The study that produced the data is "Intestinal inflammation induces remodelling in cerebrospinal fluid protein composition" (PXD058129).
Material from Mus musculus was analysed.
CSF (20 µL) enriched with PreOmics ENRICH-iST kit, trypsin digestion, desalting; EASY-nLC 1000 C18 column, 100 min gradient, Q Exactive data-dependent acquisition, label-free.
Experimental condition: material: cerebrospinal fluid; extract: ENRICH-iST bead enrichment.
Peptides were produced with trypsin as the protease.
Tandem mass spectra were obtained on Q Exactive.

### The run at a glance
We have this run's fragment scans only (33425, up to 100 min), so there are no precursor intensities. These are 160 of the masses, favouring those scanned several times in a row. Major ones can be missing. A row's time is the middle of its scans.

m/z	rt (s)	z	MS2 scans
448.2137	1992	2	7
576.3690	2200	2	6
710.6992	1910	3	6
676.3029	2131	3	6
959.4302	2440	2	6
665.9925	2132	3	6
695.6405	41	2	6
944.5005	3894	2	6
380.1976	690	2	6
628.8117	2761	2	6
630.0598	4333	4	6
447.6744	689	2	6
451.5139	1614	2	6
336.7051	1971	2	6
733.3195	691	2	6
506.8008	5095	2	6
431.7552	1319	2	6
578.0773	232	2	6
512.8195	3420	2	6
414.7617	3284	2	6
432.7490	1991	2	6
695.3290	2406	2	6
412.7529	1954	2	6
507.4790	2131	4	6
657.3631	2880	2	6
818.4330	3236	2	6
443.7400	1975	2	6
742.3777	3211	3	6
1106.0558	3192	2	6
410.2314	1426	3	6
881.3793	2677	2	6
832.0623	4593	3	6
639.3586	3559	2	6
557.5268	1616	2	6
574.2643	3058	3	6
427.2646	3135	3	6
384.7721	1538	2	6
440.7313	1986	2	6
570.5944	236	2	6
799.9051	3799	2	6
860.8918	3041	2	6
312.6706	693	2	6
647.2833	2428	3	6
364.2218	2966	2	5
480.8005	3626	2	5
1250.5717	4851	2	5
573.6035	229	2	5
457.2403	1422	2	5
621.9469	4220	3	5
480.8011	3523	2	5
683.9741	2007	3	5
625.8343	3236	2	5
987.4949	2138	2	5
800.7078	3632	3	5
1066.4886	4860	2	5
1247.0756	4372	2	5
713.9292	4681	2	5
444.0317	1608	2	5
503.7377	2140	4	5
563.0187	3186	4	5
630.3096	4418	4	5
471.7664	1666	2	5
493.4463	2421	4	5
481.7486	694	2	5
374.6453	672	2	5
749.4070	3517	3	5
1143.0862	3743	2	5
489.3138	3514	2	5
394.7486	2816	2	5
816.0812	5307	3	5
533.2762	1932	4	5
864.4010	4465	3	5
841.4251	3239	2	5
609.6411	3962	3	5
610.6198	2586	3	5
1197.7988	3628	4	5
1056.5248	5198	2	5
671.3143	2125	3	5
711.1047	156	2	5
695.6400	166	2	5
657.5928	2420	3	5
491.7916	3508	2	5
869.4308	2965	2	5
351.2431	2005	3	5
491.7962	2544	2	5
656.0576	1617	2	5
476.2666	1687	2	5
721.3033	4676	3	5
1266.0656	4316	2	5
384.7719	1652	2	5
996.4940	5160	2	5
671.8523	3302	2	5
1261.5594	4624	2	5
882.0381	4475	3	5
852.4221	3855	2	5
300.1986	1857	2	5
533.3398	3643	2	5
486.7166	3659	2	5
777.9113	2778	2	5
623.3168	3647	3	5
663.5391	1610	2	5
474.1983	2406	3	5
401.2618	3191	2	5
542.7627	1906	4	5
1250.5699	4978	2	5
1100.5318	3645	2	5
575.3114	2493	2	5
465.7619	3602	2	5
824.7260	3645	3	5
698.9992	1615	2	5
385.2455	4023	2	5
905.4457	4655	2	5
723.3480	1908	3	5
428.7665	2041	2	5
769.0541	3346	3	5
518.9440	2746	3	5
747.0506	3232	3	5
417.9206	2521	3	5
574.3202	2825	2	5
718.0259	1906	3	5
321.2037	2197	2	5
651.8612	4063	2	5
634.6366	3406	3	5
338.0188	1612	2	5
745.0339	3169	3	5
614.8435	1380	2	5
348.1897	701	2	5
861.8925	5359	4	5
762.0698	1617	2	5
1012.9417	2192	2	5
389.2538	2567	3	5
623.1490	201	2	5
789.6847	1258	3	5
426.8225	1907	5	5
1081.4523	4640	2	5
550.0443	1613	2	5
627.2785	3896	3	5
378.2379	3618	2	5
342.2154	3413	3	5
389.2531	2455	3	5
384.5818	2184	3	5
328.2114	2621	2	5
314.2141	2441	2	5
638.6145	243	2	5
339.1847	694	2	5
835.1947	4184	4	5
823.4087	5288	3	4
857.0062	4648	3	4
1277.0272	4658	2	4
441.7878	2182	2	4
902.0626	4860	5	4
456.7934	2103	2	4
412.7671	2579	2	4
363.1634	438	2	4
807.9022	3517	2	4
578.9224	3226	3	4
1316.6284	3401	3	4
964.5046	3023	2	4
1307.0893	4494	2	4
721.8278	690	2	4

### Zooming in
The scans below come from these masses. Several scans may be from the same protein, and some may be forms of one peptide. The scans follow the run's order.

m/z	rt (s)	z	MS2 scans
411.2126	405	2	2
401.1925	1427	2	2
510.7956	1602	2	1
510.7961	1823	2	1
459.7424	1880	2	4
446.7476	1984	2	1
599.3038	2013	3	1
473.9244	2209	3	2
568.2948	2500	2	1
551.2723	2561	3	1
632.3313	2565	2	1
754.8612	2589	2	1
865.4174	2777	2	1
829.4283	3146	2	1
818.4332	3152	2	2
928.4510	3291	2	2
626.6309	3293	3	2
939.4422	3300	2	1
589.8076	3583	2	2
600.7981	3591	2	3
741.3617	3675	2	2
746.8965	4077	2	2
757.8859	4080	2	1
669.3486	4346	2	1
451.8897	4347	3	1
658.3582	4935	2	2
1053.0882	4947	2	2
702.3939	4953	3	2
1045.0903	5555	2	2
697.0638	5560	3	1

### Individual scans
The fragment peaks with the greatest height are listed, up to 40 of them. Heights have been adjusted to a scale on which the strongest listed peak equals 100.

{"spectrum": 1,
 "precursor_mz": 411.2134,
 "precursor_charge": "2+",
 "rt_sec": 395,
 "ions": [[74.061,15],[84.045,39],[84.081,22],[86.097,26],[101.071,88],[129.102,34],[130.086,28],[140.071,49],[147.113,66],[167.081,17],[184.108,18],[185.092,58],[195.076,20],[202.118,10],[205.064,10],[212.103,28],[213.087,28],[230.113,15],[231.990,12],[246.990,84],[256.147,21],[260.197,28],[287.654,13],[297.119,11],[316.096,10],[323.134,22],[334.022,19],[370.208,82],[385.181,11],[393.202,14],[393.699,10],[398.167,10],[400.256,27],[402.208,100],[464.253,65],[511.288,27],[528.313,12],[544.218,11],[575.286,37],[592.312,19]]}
First choice: QTQGM(+15.99)IK
How sure: almost certain, 99%
Alternatives: none
From: Serine protease inhibitor A3N (Serpina3n, Q91WP6) (or a close relative)
Assignments: {"y1": 147.113, "y2": 260.197, "y4": 464.253, "y5": 592.312, "b2": 230.113, "y1-H2O": 129.102, "y1-NH3": 130.086, "y4-CH4SO": 400.256, "y5-CH4SO": 528.313, "y5-NH3": 575.286, "b2-H2O": 212.103, "b2-NH3": 213.087, "b4-NH3": 398.167, "b5-H2O": 544.218, "a1": 101.071, "a2": 202.118, "p-H2O++": 402.208, "GM(+15.99) internal": 205.064, "immonium T": 74.061, "immonium Q-NH3": 84.045, "immonium K-NH3": 84.081, "immonium L/I": 86.097}

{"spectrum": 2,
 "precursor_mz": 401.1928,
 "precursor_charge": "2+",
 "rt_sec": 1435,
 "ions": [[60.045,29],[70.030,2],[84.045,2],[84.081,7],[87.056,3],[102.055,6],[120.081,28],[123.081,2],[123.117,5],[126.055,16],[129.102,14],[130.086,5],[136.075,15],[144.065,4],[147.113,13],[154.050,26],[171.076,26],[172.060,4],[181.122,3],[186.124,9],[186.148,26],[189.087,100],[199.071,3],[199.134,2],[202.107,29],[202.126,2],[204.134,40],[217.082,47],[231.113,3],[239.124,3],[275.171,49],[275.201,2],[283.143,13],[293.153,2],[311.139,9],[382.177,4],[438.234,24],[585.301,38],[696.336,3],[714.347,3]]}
First choice: SEFYAGK
How sure: almost certain, 99%
Alternatives: none
From: Serine protease inhibitor A3N (Serpina3n, Q91WP6)
Assignments: {"y1": 147.113, "y2": 204.134, "y3": 275.171, "y4": 438.234, "y5": 585.301, "y5++": 293.153, "y6": 714.347, "b2": 217.082, "y1-H2O": 129.102, "y1-NH3": 130.086, "y2-H2O": 186.124, "y6-H2O": 696.336, "b2-H2O": 199.071, "a1": 60.045, "a2": 189.087, "FY-CO internal": 283.143, "FY internal": 311.139, "FYA internal": 382.177, "immonium E-H2O": 84.045, "immonium K-NH3": 84.081, "immonium E": 102.055, "immonium F": 120.081, "immonium Y": 136.075}

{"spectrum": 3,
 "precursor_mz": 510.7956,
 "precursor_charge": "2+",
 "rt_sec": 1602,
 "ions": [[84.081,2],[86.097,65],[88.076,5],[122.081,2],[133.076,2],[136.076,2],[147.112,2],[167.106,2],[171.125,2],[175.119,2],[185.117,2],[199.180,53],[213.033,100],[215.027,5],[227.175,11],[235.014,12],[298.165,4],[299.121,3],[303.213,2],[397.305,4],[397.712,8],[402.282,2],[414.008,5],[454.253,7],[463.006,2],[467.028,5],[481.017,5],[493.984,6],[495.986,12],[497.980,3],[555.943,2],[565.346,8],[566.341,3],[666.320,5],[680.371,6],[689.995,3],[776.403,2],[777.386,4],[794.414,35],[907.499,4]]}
First choice: LINDYVRK
How sure: almost certain, 99%
Alternatives: none
From: Serine protease inhibitor A3N (Serpina3n, Q91WP6) (or a close relative)
Assignments: {"y1": 147.112, "y2": 303.213, "y3": 402.282, "y4": 565.346, "y5": 680.371, "y6": 794.414, "y6++": 397.712, "y7": 907.499, "y7++": 454.253, "b2": 227.175, "y6-H2O": 776.403, "y6-NH3": 777.386, "a2": 199.180, "immonium K-NH3": 84.081, "immonium L/I": 86.097, "immonium Y": 136.076}

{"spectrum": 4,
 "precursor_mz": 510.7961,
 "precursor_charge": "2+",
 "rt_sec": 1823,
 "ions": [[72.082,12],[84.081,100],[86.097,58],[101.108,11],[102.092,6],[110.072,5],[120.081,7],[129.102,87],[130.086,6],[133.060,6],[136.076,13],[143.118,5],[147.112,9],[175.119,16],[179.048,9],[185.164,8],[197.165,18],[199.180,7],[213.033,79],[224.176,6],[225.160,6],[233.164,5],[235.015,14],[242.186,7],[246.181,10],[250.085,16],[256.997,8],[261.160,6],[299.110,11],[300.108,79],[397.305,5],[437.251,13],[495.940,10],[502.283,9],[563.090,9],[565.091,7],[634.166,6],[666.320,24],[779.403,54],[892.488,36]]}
First choice: KLINDYVR
How sure: almost certain, 99%
Alternatives: none
From: Serine protease inhibitor A3N (Serpina3n, Q91WP6) (or a close relative)
Assignments: {"y1": 175.119, "y3": 437.251, "y5": 666.320, "y6": 779.403, "y7": 892.488, "b2": 242.186, "b2-H2O": 224.176, "b2-NH3": 225.160, "a1": 101.108, "p-NH3++": 502.283, "immonium V": 72.082, "immonium K-NH3": 84.081, "immonium L/I": 86.097, "immonium Y": 136.076}

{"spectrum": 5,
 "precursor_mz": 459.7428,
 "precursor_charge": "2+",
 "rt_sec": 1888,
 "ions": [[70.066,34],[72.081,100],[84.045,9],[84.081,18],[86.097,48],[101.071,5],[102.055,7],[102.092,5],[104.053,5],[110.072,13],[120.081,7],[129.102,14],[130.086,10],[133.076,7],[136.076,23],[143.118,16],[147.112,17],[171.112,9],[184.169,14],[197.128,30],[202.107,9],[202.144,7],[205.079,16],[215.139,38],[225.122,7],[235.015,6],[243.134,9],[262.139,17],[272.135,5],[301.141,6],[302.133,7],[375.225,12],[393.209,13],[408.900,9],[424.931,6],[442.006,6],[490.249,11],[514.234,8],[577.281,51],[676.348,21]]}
First choice: ELVSDLDK
How sure: almost certain, 99%
Alternatives: none
From: Serine protease inhibitor A3N (Serpina3n, Q91WP6)
Assignments: {"y1": 147.112, "y2": 262.139, "y3": 375.225, "y4": 490.249, "y5": 577.281, "y6": 676.348, "b2": 243.134, "y1-H2O": 129.102, "y1-NH3": 130.086, "b2-H2O": 225.122, "a1": 102.055, "a2": 215.139, "VSD internal": 302.133, "immonium V": 72.081, "immonium E-H2O": 84.045, "immonium K-NH3": 84.081, "immonium L/I": 86.097}

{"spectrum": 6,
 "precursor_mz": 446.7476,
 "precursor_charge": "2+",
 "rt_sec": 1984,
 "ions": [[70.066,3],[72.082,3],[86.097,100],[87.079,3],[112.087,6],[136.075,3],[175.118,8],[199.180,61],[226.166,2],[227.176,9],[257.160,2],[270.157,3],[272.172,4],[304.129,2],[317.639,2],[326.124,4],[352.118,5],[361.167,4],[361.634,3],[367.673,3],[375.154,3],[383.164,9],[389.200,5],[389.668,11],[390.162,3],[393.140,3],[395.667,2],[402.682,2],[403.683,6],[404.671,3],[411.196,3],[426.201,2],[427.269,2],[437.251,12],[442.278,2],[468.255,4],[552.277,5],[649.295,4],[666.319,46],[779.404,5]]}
Compared with scan 3, the neutral mass is about 128.10 Da lighter. Recurring here: that scan's b2. Moved by the same mass: that scan's y2 to 175.118 (y1 here), y4 to 437.251 (y3 here), y5 to 552.277 (y4 here), y6 to 666.319 (y5 here), y7 to 779.404 (y6 here).
First choice: LINDYVR
How sure: almost certain, 99%
Alternatives: none
From: Serine protease inhibitor A3N (Serpina3n, Q91WP6) (or a close relative)
Assignments: {"y1": 175.118, "y3": 437.251, "y4": 552.277, "y5": 666.319, "y6": 779.404, "b2": 227.176, "y2-NH3": 257.160, "y5-NH3": 649.295, "a2": 199.180, "NDY internal": 393.140, "immonium V": 72.082, "immonium L/I": 86.097, "immonium R-NH3": 112.087, "immonium Y": 136.075}

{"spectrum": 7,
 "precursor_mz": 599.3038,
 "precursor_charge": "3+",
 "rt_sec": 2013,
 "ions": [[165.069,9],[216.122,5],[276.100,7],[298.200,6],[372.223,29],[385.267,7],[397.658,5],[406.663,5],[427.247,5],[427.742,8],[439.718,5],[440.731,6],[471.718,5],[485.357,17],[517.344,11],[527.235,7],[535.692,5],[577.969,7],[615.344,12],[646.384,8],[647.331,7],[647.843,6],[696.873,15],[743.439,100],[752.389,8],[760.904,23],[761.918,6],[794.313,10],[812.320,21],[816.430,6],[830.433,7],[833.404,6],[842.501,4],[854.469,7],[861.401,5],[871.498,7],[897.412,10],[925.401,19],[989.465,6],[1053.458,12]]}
First choice: M(+15.99)QQVEASLQPETLRK and a sodium ion in place of a proton (+21.982 Da), position not fixed by the fragments
How sure: highly likely, 90%
Alternatives: none
From: Serine protease inhibitor A3N (Serpina3n, Q91WP6) (or a close relative)
Assignments: {"y4": 517.344, "y5": 646.384, "y6": 743.439, "y6++": 372.223, "y7": 871.498, "y12++": 696.873, "y13++": 760.904, "b2": 276.100, "b7": 812.320, "b8": 925.401, "b9": 1053.458, "y7-NH3": 854.469, "y7-H2O++": 427.247, "y7-NH3++": 427.742, "y13-NH3++": 752.389, "b7-H2O": 794.313, "b8-CH4SO": 861.401, "b9-CH4SO": 989.465, "a8": 897.412, "p-CH4SO+++": 577.969}

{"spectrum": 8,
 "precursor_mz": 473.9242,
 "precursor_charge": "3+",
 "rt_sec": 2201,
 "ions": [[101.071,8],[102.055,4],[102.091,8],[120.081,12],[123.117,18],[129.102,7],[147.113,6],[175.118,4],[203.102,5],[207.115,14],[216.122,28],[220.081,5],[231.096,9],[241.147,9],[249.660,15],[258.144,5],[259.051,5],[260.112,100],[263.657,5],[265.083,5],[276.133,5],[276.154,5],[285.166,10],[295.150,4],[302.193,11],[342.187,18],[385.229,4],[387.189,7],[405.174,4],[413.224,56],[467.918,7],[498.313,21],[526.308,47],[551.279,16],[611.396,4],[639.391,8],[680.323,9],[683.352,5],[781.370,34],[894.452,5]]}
First choice: RQQILTEFQEK
How sure: almost certain, 99%
Alternatives: none
From: Serine protease inhibitor A3N (Serpina3n, Q91WP6)
Assignments: {"y1": 147.113, "y2": 276.154, "y4": 551.279, "y5": 680.323, "y6": 781.370, "y7": 894.452, "b2": 285.166, "b3": 413.224, "b3++": 207.115, "b4": 526.308, "b4++": 263.657, "b5": 639.391, "y1-H2O": 129.102, "y2-H2O": 258.144, "y3-NH3": 387.189, "a3": 385.229, "a4": 498.313, "a5": 611.396, "p-H2O+++": 467.918, "TE-CO internal": 203.102, "TE internal": 231.096, "FQ internal": 276.133, "EFQ internal": 405.174, "immonium Q": 101.071, "immonium E": 102.055, "immonium F": 120.081}

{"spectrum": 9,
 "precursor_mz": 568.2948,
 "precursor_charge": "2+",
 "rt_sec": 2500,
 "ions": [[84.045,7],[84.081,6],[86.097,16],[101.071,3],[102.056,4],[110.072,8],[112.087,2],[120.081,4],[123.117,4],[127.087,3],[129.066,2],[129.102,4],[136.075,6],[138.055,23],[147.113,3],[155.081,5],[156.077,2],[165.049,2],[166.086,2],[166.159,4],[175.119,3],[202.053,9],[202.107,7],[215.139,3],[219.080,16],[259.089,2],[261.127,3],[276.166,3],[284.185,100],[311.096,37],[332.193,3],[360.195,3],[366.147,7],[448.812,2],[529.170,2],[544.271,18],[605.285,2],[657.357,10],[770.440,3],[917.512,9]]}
First choice: AM(+15.99)FILPDQGK
How sure: almost certain, 99%
Alternatives: none
From: a variant or close relative of Serine protease inhibitor A3N (Serpina3n, Q91WP6)
Assignments: {"y1": 147.113, "y3": 332.193, "y5": 544.271, "y6": 657.357, "y7": 770.440, "y8": 917.512, "b2": 219.080, "b3": 366.147, "y1-H2O": 129.102, "b2-CH4SO": 155.081, "immonium Q-NH3": 84.045, "immonium K-NH3": 84.081, "immonium L/I": 86.097, "immonium Q": 101.071, "immonium F": 120.081}

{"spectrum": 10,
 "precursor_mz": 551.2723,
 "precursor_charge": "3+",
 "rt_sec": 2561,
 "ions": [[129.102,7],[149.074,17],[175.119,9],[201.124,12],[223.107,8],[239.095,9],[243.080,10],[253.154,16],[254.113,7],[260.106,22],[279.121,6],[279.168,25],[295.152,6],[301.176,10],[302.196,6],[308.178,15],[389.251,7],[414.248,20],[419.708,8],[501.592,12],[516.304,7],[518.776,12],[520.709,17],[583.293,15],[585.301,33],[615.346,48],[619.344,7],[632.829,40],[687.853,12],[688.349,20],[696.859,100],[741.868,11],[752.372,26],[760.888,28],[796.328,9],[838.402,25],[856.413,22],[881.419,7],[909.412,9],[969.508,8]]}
First choice: MQQVEASLQPETLR + a sodium ion in place of a proton (+21.982 Da) (site open)
How sure: highly likely, 90%
Alternatives: none
From: Serine protease inhibitor A3N (Serpina3n, Q91WP6) (or a close relative)
Assignments: {"y1": 175.119, "y3": 389.251, "y5": 615.346, "y5++": 308.178, "y10++": 583.293, "y11++": 632.829, "y12++": 696.859, "y13++": 760.888, "b2": 260.106, "b7": 796.328, "b8": 909.412, "y12-H2O++": 687.853, "y12-NH3++": 688.349, "y13-NH3++": 752.372, "b2-NH3": 243.080, "a8": 881.419, "SL internal": 201.124}

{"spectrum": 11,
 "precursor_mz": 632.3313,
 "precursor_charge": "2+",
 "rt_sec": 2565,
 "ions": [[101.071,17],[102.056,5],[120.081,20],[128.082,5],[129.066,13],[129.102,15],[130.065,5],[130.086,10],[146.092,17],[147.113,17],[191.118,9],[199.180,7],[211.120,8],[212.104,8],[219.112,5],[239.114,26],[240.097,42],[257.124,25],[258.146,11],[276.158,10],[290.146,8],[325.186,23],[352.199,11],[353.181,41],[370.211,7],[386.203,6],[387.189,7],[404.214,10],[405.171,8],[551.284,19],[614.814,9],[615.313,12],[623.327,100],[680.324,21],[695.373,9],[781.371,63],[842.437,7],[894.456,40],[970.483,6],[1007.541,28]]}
Compared with scan 8, this peptide measures about 156.10 Da lighter. Shared peaks include scan 8's y1, y2, y4, y5, y6 and y7. Shifted by that mass: scan 8's b3 to 257.124 (b2 here), b4 to 370.211 (b3 here).
First choice: QQILTEFQEK
How sure: almost certain, 99%
Alternatives: none
From: Serine protease inhibitor A3N (Serpina3n, Q91WP6)
Assignments: {"y1": 147.113, "y2": 276.158, "y3": 404.214, "y4": 551.284, "y5": 680.324, "y6": 781.371, "y7": 894.456, "y8": 1007.541, "b2": 257.124, "b3": 370.211, "y1-H2O": 129.102, "y1-NH3": 130.086, "y2-H2O": 258.146, "y3-H2O": 386.203, "y3-NH3": 387.189, "b2-H2O": 239.114, "b2-NH3": 240.097, "b3-H2O": 352.199, "b3-NH3": 353.181, "b6-H2O": 695.373, "b7-H2O": 842.437, "a1": 101.071, "p-H2O++": 623.327, "immonium E": 102.056, "immonium F": 120.081}

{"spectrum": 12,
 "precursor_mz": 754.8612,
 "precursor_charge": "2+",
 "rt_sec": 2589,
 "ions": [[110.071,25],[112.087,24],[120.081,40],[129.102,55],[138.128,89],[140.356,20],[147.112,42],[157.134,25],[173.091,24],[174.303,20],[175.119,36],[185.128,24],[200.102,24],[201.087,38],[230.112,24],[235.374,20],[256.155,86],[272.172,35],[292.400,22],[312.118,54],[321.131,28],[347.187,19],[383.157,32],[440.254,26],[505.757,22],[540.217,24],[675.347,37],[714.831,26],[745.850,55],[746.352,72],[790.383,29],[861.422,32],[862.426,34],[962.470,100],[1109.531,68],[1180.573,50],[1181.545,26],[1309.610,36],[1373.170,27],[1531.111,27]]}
First choice: QAEAFTADFQQPR
How sure: almost certain, 99%
Alternatives: none
From: Serine protease inhibitor A3N (Serpina3n, Q91WP6)
Assignments: {"y1": 175.119, "y2": 272.172, "y5": 675.347, "y6": 790.383, "y7": 861.422, "y8": 962.470, "y9": 1109.531, "y10": 1180.573, "y11": 1309.610, "b2": 200.102, "b3-NH3": 312.118, "b4-NH3": 383.157, "p-H2O++": 745.850, "p-NH3++": 746.352, "TA internal": 173.091, "AE internal": 201.087, "immonium R-NH3": 112.087, "immonium F": 120.081, "y7 13C": 862.426}

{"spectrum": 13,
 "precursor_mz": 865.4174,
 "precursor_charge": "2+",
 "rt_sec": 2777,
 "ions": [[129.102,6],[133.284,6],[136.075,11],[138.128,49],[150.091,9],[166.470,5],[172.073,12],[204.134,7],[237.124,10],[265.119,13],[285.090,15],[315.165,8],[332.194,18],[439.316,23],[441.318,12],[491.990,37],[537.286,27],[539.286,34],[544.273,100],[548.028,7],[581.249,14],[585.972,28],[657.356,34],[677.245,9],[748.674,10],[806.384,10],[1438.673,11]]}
First choice: YTGNASAM(+15.99)FILPDQGK selected as M+1
How sure: highly likely, 90%
Alternatives: none
From: a variant or close relative of Serine protease inhibitor A3N (Serpina3n, Q91WP6)
Assignments: {"y2": 204.134, "y3": 332.194, "y5": 544.273, "y6": 657.356, "b2": 265.119, "y1-H2O": 129.102, "y3-NH3": 315.165, "a2": 237.124, "immonium Y": 136.075}

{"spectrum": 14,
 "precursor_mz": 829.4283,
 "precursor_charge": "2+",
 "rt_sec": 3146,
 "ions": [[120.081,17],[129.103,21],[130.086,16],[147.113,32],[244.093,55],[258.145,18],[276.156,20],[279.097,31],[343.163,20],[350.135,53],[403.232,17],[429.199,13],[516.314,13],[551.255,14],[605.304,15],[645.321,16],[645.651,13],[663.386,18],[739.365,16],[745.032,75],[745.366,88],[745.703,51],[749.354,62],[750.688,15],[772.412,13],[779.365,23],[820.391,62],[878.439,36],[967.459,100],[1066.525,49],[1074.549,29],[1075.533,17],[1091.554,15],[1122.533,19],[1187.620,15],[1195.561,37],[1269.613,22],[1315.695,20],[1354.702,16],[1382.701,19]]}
First choice: no reliable match

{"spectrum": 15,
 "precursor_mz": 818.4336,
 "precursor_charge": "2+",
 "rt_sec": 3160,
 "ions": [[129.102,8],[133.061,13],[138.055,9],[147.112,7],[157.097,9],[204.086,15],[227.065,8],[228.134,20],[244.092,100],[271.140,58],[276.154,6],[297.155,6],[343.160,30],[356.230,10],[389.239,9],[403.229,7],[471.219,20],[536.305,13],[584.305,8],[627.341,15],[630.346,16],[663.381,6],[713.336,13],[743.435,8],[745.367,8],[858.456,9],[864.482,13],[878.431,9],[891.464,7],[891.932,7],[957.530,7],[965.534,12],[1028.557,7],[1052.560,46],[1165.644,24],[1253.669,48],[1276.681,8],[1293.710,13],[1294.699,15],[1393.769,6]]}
First choice: DQVQISTGSALFIEK
How sure: almost certain, 99%
Alternatives: none
From: Serine protease inhibitor A3N (Serpina3n, Q91WP6)
Assignments: {"y1": 147.112, "y2": 276.154, "y3": 389.239, "y4": 536.305, "y8": 864.482, "y9": 965.534, "y10": 1052.560, "y11": 1165.644, "y12": 1293.710, "b2": 244.092, "b3": 343.160, "b4": 471.219, "b5": 584.305, "y1-H2O": 129.102, "y12-NH3": 1276.681, "b2-NH3": 227.065, "QV internal": 228.134}

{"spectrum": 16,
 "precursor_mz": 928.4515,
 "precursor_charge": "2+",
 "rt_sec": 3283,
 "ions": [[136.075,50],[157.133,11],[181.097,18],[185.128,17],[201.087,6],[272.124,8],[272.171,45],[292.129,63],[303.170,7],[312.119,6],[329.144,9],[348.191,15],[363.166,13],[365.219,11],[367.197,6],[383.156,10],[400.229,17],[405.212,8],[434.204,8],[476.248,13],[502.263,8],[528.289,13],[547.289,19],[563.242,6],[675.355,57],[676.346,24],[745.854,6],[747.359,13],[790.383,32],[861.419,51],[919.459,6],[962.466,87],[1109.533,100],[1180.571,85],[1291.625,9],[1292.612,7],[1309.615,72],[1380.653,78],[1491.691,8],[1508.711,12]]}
Against scan 12, the neutral mass is about 347.18 Da heavier. The peaks in common include that scan's y2, y5, y6, y7, y8, y9, y10 and y11. Shifted by that mass: that scan's b2 to 547.289 (b5 here).
First choice: ALYQAEAFTADFQQPR
How sure: almost certain, 99%
Alternatives: none
From: a variant or close relative of Serine protease inhibitor A3N (Serpina3n, Q91WP6)
Assignments: {"y2": 272.171, "y3": 400.229, "y4": 528.289, "y5": 675.355, "y6": 790.383, "y7": 861.419, "y8": 962.466, "y9": 1109.533, "y10": 1180.571, "y11": 1309.615, "y12": 1380.653, "y13": 1508.711, "b2": 185.128, "b3": 348.191, "b4": 476.248, "b5": 547.289, "b7": 747.359, "y13-NH3": 1491.691, "y13-H2O++": 745.854, "a2": 157.133, "AE internal": 201.087, "AEA internal": 272.124, "YQ internal": 292.129, "QAE internal": 329.144, "YQA internal": 363.166, "LYQ internal": 405.212, "immonium Y": 136.075}

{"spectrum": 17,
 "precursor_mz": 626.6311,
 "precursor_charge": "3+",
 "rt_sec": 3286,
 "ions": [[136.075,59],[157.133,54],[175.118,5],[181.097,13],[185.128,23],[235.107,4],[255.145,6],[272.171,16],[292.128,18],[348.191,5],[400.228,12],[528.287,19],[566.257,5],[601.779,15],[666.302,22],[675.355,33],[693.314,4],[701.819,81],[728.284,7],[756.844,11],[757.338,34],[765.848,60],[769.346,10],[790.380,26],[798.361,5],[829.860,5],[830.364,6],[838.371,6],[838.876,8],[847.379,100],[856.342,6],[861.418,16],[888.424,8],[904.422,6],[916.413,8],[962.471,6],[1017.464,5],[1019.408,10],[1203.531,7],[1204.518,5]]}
Compared with scan 16, this peptide measures about 21.98 Da heavier. Recurring here: scan 16's b3, y2, y3, y4, y5, y6, y7 and y8. Moved by the same mass: scan 16's b7 to 769.346.
First choice: ALYQAEAFTADFQQPR, carrying a sodium ion in place of a proton (+21.982 Da) at an undetermined site
How sure: highly likely, 90%
Alternatives: none
From: a variant or close relative of Serine protease inhibitor A3N (Serpina3n, Q91WP6)
Assignments: {"y1": 175.118, "y2": 272.171, "y3": 400.228, "y4": 528.287, "y5": 675.355, "y6": 790.380, "y7": 861.418, "y8": 962.471, "y11++": 666.302, "y12++": 701.819, "y13++": 765.848, "y14++": 847.379, "b2": 185.128, "b3": 348.191, "b7": 769.346, "b8": 916.413, "b9": 1017.464, "b11": 1203.531, "y2-NH3": 255.145, "y13-H2O++": 756.844, "y13-NH3++": 757.338, "y14-H2O++": 838.371, "a2": 157.133, "a8": 888.424, "YQ internal": 292.128, "immonium Y": 136.075, "y14-H2O++ 13C": 838.876}

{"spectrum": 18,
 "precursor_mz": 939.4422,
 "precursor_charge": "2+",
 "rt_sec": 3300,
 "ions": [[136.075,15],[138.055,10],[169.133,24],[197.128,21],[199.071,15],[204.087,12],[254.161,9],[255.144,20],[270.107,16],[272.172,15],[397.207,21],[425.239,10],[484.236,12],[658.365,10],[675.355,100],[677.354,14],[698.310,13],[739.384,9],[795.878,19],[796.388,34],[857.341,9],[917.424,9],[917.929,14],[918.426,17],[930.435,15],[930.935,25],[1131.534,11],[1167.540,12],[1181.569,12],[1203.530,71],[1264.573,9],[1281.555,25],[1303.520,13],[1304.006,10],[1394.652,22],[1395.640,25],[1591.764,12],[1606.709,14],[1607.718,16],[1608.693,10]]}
First choice: DTAPVLDSDGSYFIYSK
How sure: highly likely, 85%
Alternatives: another sequence or form [less likely, 15%]
Assignments: {"y3": 397.207, "y11": 1281.555, "y12": 1394.652, "y14++": 795.878, "b5": 484.236, "b2-H2O": 199.071, "b3-H2O": 270.107, "b12-H2O": 1203.530, "p-H2O++": 930.435, "p-NH3++": 930.935, "PVLD internal": 425.239, "immonium Y": 136.075}

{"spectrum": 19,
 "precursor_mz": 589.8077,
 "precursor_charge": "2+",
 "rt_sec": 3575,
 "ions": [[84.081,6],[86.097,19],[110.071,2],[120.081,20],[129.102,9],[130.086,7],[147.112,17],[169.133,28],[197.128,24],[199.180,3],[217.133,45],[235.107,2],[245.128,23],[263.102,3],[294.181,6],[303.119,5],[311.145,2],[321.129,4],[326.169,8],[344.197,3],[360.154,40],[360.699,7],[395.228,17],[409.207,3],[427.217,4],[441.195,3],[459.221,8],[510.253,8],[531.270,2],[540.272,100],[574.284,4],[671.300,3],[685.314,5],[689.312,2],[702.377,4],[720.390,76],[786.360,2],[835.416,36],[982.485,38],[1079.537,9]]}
First choice: VPFDPLDTFK
How sure: almost certain, 99%
Alternatives: none
From: Serine protease inhibitor A3N (Serpina3n, Q91WP6)
Assignments: {"y1": 147.112, "y2": 294.181, "y3": 395.228, "y4": 510.253, "y6": 720.390, "y6++": 360.699, "y7": 835.416, "y8": 982.485, "y9": 1079.537, "y9++": 540.272, "b2": 197.128, "b3": 344.197, "b4": 459.221, "y1-H2O": 129.102, "y1-NH3": 130.086, "y6-H2O": 702.377, "y7-H2O++": 409.207, "y9-H2O++": 531.270, "a2": 169.133, "PF-CO internal": 217.133, "FD-CO internal": 235.107, "PF internal": 245.128, "FD internal": 263.102, "DPL internal": 326.169, "PFD internal": 360.154, "PLDT internal": 427.217, "DPLD internal": 441.195, "PLDTF internal": 574.284, "PFDPLD internal": 685.314, "immonium K-NH3": 84.081, "immonium L/I": 86.097, "immonium F": 120.081}

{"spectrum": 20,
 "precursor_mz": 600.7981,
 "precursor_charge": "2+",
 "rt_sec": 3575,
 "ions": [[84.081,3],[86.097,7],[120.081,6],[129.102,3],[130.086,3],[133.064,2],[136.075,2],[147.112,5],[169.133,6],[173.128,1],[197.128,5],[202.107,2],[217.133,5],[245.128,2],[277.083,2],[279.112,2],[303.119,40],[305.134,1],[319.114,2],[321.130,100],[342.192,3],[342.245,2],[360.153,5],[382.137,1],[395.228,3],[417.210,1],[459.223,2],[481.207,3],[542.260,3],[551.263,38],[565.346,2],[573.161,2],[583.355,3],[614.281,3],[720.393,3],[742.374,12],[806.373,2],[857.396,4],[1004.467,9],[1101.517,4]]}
Relative to scan 19, the neutral mass is about 21.98 Da heavier. Recurring here: that scan's b2, b4, y1 and y3. Shifted by that mass, divided by the ion's charge: that scan's y6 to 742.374, y7 to 857.396, y8 to 1004.467, y9 to 1101.517, y9++ to 551.263.
First choice: VPFDPLDTFK with a sodium ion in place of a proton (+21.982 Da) (unlocalised)
How sure: highly likely, 90%
Alternatives: none
From: Serine protease inhibitor A3N (Serpina3n, Q91WP6)
Assignments: {"y1": 147.112, "y3": 395.228, "y6": 742.374, "y7": 857.396, "y8": 1004.467, "y9": 1101.517, "y9++": 551.263, "b2": 197.128, "b4": 459.223, "b7": 806.373, "y1-H2O": 129.102, "y1-NH3": 130.086, "y9-H2O++": 542.260, "a2": 169.133, "PFD internal": 360.153, "immonium K-NH3": 84.081, "immonium L/I": 86.097, "immonium F": 120.081}

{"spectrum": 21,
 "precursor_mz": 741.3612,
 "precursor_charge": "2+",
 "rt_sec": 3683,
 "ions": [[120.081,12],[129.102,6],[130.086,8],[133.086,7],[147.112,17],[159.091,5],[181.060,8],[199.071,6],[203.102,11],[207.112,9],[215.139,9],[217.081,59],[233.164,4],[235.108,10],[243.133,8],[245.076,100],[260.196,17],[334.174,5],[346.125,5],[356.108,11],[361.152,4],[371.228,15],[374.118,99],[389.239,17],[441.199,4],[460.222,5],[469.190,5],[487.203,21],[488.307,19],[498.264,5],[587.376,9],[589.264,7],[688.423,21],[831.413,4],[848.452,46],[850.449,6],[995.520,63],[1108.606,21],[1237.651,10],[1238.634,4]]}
First choice: DEELFC(+57.02)TVVELK
How sure: almost certain, 99%
Alternatives: none
From: a variant or close relative of Serine protease inhibitor A3N (Serpina3n, Q91WP6)
Assignments: {"y1": 147.112, "y2": 260.196, "y3": 389.239, "y4": 488.307, "y5": 587.376, "y6": 688.423, "y7": 848.452, "y8": 995.520, "y8++": 498.264, "y9": 1108.606, "y10": 1237.651, "b2": 245.076, "b3": 374.118, "b4": 487.203, "y1-H2O": 129.102, "y1-NH3": 130.086, "y3-H2O": 371.228, "b3-H2O": 356.108, "b4-H2O": 469.190, "a2": 217.081, "a3": 346.125, "EL-CO internal": 215.139, "EL internal": 243.133, "C(+57.02)TV internal": 361.152, "C(+57.02)TVV internal": 460.222, "immonium F": 120.081}

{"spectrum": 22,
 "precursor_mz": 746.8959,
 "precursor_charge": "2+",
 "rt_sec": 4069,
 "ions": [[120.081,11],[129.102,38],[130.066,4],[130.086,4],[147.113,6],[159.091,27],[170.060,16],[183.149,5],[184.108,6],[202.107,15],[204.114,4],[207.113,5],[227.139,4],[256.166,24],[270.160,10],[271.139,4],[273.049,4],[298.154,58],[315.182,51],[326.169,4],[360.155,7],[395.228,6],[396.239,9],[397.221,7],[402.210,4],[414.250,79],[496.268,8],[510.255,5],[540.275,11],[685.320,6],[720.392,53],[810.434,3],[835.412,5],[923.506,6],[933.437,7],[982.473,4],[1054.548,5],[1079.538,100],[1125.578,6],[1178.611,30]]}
Against scan 19, this peptide measures about 314.18 Da heavier. The peaks in common include scan 19's y1, y3, y4, y6, y7, y9 and y9++.
First choice: WKVPFDPLDTFK
How sure: almost certain, 99%
Alternatives: none
From: Serine protease inhibitor A3N (Serpina3n, Q91WP6)
Assignments: {"y1": 147.113, "y3": 395.228, "y4": 510.255, "y6": 720.392, "y7": 835.412, "y9": 1079.538, "y9++": 540.275, "y10": 1178.611, "b2": 315.182, "b3": 414.250, "y1-H2O": 129.102, "y1-NH3": 130.086, "b2-NH3": 298.154, "b3-H2O": 396.239, "b3-NH3": 397.221, "DPL internal": 326.169, "PFD internal": 360.155, "PFDPLD internal": 685.320, "immonium F": 120.081, "immonium W": 159.091}

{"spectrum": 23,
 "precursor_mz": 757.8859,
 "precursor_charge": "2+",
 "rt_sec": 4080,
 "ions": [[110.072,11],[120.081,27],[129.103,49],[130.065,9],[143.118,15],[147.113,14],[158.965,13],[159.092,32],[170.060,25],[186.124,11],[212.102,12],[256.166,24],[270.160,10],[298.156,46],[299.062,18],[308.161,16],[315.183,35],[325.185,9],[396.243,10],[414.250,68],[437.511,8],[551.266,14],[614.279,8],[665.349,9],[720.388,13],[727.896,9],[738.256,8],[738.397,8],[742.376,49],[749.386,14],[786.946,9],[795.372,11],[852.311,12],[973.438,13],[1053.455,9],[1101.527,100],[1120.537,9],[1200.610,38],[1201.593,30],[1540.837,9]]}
First choice: WKVPFDPLDTFK + a sodium ion in place of a proton (+21.982 Da) (site open)
How sure: about even, 40%
Alternatives: another sequence or form [about even, 60%]
From: Serine protease inhibitor A3N (Serpina3n, Q91WP6), if the peptide is right
Assignments: {"y1": 147.113, "y6": 720.388, "y9": 1101.527, "y9++": 551.266, "y10": 1200.610, "b2": 315.183, "b3": 414.250, "b6": 795.372, "b9": 1120.537, "y1-H2O": 129.103, "b2-NH3": 298.156, "b3-H2O": 396.243, "p-NH3++": 749.386, "immonium F": 120.081, "immonium W": 159.092}

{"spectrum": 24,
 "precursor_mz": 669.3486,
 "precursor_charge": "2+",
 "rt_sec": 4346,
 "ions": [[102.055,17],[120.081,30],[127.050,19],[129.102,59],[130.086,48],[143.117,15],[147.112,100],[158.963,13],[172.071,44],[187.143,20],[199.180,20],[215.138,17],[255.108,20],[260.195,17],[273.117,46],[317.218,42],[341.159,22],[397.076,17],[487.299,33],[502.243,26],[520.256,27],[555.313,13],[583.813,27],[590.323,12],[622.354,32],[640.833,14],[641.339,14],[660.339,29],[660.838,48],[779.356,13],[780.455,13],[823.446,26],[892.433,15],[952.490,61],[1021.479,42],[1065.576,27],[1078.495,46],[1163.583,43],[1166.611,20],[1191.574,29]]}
First choice: GNTLEEILEGLK plus a sodium ion in place of a proton (+21.982 Da), site not determined
How sure: highly likely, 90%
Alternatives: none
From: Serine protease inhibitor A3N (Serpina3n, Q91WP6) (or a close relative)
Assignments: {"y1": 147.112, "y2": 260.195, "y3": 317.218, "y7": 823.446, "y8": 952.490, "y9": 1065.576, "y10": 1166.611, "y10++": 583.813, "y11++": 640.833, "b2": 172.071, "b3": 273.117, "b7": 779.356, "b8": 892.433, "b9": 1021.479, "b10": 1078.495, "b11": 1191.574, "y1-H2O": 129.102, "y1-NH3": 130.086, "b3-H2O": 255.108, "a11": 1163.583, "p-H2O++": 660.339, "p-NH3++": 660.838, "TL-CO internal": 187.143, "TL internal": 215.138, "immonium E": 102.055, "y11++ 13C": 641.339}

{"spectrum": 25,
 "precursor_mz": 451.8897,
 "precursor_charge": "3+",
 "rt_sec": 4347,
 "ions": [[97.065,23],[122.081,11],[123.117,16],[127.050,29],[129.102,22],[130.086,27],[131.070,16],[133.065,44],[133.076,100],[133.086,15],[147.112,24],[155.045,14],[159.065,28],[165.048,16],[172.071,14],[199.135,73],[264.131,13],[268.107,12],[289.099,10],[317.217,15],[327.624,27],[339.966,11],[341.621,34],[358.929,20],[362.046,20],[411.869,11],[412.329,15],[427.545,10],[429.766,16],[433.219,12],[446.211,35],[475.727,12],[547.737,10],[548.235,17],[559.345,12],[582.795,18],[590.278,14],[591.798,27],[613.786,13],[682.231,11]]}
First choice: GNTLEEILEGLK plus a calcium ion in place of two protons (+37.947 Da), site not determined
How sure: about even, 40%
Alternatives: another sequence or form [about even, 60%]
From: Serine protease inhibitor A3N (Serpina3n, Q91WP6) (or a close relative), if the peptide is right
Assignments: {"y1": 147.112, "y3": 317.217, "y5": 559.345, "y10++": 591.798, "b2": 172.071, "b6": 682.231, "y1-H2O": 129.102, "y1-NH3": 130.086, "y8-H2O++": 475.727, "y10-H2O++": 582.795, "b2-NH3": 155.045, "p-NH3+++": 446.211}

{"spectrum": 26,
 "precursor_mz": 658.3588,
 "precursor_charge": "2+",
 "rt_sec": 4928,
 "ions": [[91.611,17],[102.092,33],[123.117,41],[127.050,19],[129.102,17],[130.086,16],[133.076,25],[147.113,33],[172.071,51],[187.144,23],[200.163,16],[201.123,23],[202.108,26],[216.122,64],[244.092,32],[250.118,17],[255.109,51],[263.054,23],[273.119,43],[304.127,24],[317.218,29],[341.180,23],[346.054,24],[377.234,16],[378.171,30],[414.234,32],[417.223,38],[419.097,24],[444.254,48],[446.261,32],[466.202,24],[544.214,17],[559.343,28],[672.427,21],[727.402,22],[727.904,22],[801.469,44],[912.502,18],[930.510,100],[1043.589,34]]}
Compared with scan 24, this peptide measures about 21.98 Da lighter. The peaks in common include scan 24's b2, b3, y1 and y3. Moved by the same mass: scan 24's y7 to 801.469, y8 to 930.510, y9 to 1043.589.
First choice: GNTLEEILEGLK
How sure: almost certain, 99%
Alternatives: none
From: Serine protease inhibitor A3N (Serpina3n, Q91WP6) (or a close relative)
Assignments: {"y1": 147.113, "y3": 317.218, "y4": 446.261, "y5": 559.343, "y6": 672.427, "y7": 801.469, "y8": 930.510, "y9": 1043.589, "b2": 172.071, "b3": 273.119, "y1-H2O": 129.102, "y1-NH3": 130.086, "y8-H2O": 912.502, "b3-H2O": 255.109}

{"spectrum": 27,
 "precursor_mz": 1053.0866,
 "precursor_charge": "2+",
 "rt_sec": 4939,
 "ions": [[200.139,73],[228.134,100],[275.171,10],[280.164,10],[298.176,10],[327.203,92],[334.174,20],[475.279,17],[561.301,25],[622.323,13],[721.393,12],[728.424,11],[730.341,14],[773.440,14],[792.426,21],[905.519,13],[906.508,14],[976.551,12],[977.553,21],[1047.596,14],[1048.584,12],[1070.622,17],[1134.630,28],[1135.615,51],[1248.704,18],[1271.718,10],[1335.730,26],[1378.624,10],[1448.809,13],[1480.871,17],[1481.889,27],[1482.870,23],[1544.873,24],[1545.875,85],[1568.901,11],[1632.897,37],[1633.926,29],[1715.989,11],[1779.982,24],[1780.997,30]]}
First choice: NIVFSPLSISAALAVM(+15.99)SLGAK
How sure: almost certain, 99%
Alternatives: none
From: Serine protease inhibitor A3N (Serpina3n, Q91WP6)
Assignments: {"y3": 275.171, "y5": 475.279, "y6": 622.323, "y7": 721.393, "y8": 792.426, "y9": 905.519, "y10": 976.551, "y11": 1047.596, "y12": 1134.630, "y16": 1544.873, "b2": 228.134, "b3": 327.203, "b5": 561.301, "y12-CH4SO": 1070.622, "y16-CH4SO": 1480.871, "a2": 200.139, "SPL-H2O internal": 280.164, "SPL internal": 298.176, "VFS internal": 334.174}

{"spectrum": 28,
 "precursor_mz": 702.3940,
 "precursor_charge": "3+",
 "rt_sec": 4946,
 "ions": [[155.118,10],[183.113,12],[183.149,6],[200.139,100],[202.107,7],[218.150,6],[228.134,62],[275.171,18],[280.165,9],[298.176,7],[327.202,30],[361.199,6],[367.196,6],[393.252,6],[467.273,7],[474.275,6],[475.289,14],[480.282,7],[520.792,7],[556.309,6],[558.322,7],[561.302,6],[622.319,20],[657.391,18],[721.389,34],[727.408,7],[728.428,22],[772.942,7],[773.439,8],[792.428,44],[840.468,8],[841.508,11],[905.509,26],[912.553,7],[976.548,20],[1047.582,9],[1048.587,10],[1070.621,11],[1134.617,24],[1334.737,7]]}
Same neutral mass as scan 27, at another charge and at about the same time. Recurring here: that scan's y5, y6, y7, y8, y9, y10, y11 and y12.
First choice: NIVFSPLSISAALAVM(+15.99)SLGAK
How sure: almost certain, 99%
Alternatives: none
From: Serine protease inhibitor A3N (Serpina3n, Q91WP6)
Assignments: {"y2": 218.150, "y3": 275.171, "y5": 475.289, "y6": 622.319, "y7": 721.389, "y7++": 361.199, "y8": 792.428, "y9": 905.509, "y10": 976.548, "y11": 1047.582, "y12": 1134.617, "y14": 1334.737, "y16++": 772.942, "b2": 228.134, "b3": 327.202, "b4": 474.275, "b5": 561.302, "y6-CH4SO": 558.322, "y7-CH4SO": 657.391, "y8-CH4SO": 728.428, "y9-CH4SO": 841.508, "y10-CH4SO": 912.553, "y12-CH4SO": 1070.621, "a2": 200.139, "SPL-H2O internal": 280.165, "SPL internal": 298.176, "y16++ 13C": 773.439, "y11 13C": 1048.587}

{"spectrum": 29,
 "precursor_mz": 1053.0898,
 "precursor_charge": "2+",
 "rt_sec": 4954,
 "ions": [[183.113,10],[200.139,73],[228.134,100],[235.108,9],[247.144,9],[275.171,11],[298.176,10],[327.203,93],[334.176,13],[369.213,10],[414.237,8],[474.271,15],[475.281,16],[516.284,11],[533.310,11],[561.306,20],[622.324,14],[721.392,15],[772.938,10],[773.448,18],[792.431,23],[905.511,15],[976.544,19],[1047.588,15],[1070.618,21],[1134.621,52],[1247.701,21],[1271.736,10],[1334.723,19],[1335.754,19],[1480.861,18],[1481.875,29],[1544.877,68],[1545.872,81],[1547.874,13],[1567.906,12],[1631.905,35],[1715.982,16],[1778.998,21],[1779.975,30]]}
The same neutral mass as scan 28, in a different charge state and at about the same time. The peaks in common include scan 28's y7, y8, y9, y10, y11, y12, y14 and y16++.
First choice: NIVFSPLSISAALAVM(+15.99)SLGAK
How sure: almost certain, 99%
Alternatives: none
From: Serine protease inhibitor A3N (Serpina3n, Q91WP6)
Assignments: {"y3": 275.171, "y6": 622.324, "y7": 721.392, "y8": 792.431, "y9": 905.511, "y10": 976.544, "y11": 1047.588, "y12": 1134.621, "y13": 1247.701, "y14": 1334.723, "y16": 1544.877, "y16++": 772.938, "y17": 1631.905, "b2": 228.134, "b3": 327.203, "b4": 474.271, "b5": 561.306, "y12-CH4SO": 1070.618, "y17-CH4SO": 1567.906, "a2": 200.139, "a5": 533.310, "FS internal": 235.108, "VF internal": 247.144, "SPL internal": 298.176, "VFS internal": 334.176, "y16 13C": 1545.872}

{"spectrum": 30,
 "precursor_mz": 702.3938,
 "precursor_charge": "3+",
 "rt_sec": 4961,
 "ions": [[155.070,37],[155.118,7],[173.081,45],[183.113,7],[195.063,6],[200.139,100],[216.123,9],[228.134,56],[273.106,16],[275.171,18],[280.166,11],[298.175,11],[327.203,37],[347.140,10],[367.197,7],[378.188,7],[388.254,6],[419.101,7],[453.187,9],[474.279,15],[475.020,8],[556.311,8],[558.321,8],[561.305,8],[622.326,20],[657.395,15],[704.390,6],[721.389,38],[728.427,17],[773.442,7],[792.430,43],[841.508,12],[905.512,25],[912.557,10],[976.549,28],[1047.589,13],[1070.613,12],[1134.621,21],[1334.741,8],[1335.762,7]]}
Same precursor as scan 28 and at about the same time. The peaks in common include scan 28's y6, y7, y8, y9, y10, y11, y12 and y14.
First choice: NIVFSPLSISAALAVM(+15.99)SLGAK
How sure: almost certain, 99%
Alternatives: none
From: Serine protease inhibitor A3N (Serpina3n, Q91WP6)
Assignments: {"y3": 275.171, "y4": 388.254, "y6": 622.326, "y7": 721.389, "y8": 792.430, "y9": 905.512, "y10": 976.549, "y11": 1047.589, "y12": 1134.621, "y14": 1334.741, "b2": 228.134, "b3": 327.203, "b5": 561.305, "y7-CH4SO": 657.395, "y8-CH4SO": 728.427, "y10-CH4SO": 912.557, "a2": 200.139, "SPL-H2O internal": 280.166, "SPL internal": 298.175}

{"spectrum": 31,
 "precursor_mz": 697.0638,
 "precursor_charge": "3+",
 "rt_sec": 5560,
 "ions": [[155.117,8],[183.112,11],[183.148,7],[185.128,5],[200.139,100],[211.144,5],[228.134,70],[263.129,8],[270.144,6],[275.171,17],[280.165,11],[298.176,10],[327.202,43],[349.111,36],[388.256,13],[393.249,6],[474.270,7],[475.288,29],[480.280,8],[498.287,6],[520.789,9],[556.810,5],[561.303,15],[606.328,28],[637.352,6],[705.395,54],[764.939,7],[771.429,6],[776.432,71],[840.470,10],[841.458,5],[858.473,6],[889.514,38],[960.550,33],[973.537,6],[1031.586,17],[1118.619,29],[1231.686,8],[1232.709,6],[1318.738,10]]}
Against scan 27, this peptide measures about 15.99 Da lighter. Shared peaks include that scan's b2, b3, b5, y3 and y5. Shifted by that mass: that scan's y6 to 606.328, y7 to 705.395, y8 to 776.432, y9 to 889.514, y10 to 960.550.
First choice: NIVFSPLSISAALAVMSLGAK
How sure: almost certain, 99%
Alternatives: none
From: Serine protease inhibitor A3N (Serpina3n, Q91WP6)
Assignments: {"y3": 275.171, "y4": 388.256, "y5": 475.288, "y6": 606.328, "y7": 705.395, "y8": 776.432, "y9": 889.514, "y10": 960.550, "y11": 1031.586, "y12": 1118.619, "y14": 1318.738, "y16++": 764.939, "b2": 228.134, "b3": 327.202, "b4": 474.270, "b5": 561.303, "b7": 771.429, "b8": 858.473, "a2": 200.139, "PL-CO internal": 183.148, "AL internal": 185.128, "PL internal": 211.144, "SPL-H2O internal": 280.165, "SPL internal": 298.176, "PLSIS internal": 498.287}

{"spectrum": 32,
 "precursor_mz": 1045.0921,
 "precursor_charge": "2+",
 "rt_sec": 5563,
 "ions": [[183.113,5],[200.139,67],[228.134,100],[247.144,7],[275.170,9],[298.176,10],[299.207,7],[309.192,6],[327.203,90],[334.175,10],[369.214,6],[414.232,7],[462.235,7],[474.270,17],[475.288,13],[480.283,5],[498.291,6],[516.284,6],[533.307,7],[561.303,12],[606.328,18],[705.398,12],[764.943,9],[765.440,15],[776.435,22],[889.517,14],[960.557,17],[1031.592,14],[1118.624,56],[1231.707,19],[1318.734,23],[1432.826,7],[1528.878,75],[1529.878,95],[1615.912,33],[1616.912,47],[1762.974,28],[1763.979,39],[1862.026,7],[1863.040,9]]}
The same neutral mass as scan 31, at another charge and at about the same time. The peaks in common include that scan's y7, y8, y9, y10, y11, y12, y14 and y16++.
First choice: NIVFSPLSISAALAVMSLGAK
How sure: almost certain, 99%
Alternatives: none
From: Serine protease inhibitor A3N (Serpina3n, Q91WP6)
Assignments: {"y3": 275.170, "y5": 475.288, "y6": 606.328, "y7": 705.398, "y8": 776.435, "y9": 889.517, "y10": 960.557, "y11": 1031.592, "y12": 1118.624, "y13": 1231.707, "y14": 1318.734, "y16": 1528.878, "y16++": 764.943, "y17": 1615.912, "y18": 1762.974, "b2": 228.134, "b3": 327.203, "b4": 474.270, "b5": 561.303, "b3-H2O": 309.192, "a2": 200.139, "a3": 299.207, "a5": 533.307, "VF internal": 247.144, "SPL internal": 298.176, "VFS internal": 334.175, "PLSIS internal": 498.291, "y16++ 13C": 765.440, "y16 13C": 1529.878, "y17 13C": 1616.912, "y18 13C": 1763.979}

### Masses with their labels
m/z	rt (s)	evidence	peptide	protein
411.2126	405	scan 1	QTQGM(+15.99)IK	Serpina3n (or a close relative)
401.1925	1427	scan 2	SEFYAGK	Serpina3n
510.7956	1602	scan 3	LINDYVRK	Serpina3n (or a close relative)
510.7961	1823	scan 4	KLINDYVR	Serpina3n (or a close relative)
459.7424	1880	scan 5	ELVSDLDK	Serpina3n
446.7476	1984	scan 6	LINDYVR	Serpina3n (or a close relative)
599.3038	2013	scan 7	M(+15.99)QQVEASLQPETLRK + a sodium ion in place of a proton (+21.982 Da) (site open)	Serpina3n (or a close relative)
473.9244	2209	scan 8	RQQILTEFQEK	Serpina3n
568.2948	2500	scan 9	AM(+15.99)FILPDQGK	a variant or close relative of Serpina3n
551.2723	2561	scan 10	MQQVEASLQPETLR, carrying a sodium ion in place of a proton (+21.982 Da) at an undetermined site	Serpina3n (or a close relative)
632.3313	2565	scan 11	QQILTEFQEK	Serpina3n
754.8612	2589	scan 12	QAEAFTADFQQPR	Serpina3n
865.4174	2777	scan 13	YTGNASAM(+15.99)FILPDQGK selected as M+1	a variant or close relative of Serpina3n
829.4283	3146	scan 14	no label	-
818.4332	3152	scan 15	DQVQISTGSALFIEK	Serpina3n
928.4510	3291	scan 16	ALYQAEAFTADFQQPR	a variant or close relative of Serpina3n
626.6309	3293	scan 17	ALYQAEAFTADFQQPR + a sodium ion in place of a proton (+21.982 Da) (site open)	a variant or close relative of Serpina3n
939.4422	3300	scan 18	DTAPVLDSDGSYFIYSK	-
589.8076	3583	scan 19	VPFDPLDTFK	Serpina3n
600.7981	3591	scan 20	VPFDPLDTFK, carrying a sodium ion in place of a proton (+21.982 Da) at an undetermined site	Serpina3n
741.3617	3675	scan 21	DEELFC(+57.02)TVVELK	a variant or close relative of Serpina3n
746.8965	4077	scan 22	WKVPFDPLDTFK	Serpina3n
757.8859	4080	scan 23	WKVPFDPLDTFK, carrying a sodium ion in place of a proton (+21.982 Da) at an undetermined site (only a guess)	Serpina3n, if the peptide is right
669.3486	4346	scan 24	GNTLEEILEGLK, carrying a sodium ion in place of a proton (+21.982 Da) at an undetermined site	Serpina3n (or a close relative)
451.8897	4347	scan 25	GNTLEEILEGLK with a calcium ion in place of two protons (+37.947 Da) (unlocalised) (only a guess)	Serpina3n (or a close relative), if the peptide is right
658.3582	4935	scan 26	GNTLEEILEGLK	Serpina3n (or a close relative)
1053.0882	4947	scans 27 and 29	NIVFSPLSISAALAVM(+15.99)SLGAK	Serpina3n
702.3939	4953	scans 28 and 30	NIVFSPLSISAALAVM(+15.99)SLGAK	Serpina3n
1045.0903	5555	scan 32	NIVFSPLSISAALAVMSLGAK	Serpina3n
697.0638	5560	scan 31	NIVFSPLSISAALAVMSLGAK	Serpina3n

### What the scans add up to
- Scans 1, 2, 3, 4, 5, 6, 7, 8, 9, 10, 11, 12, 13, 15, 16, 17, 19, 20, 21, 22, 24, 26, 27, 28, 29, 30, 31 and 32: 20 peptides of Serine protease inhibitor A3N (Serpina3n, Q91WP6) or of its close relatives. Scans 23 and 25 may belong here too.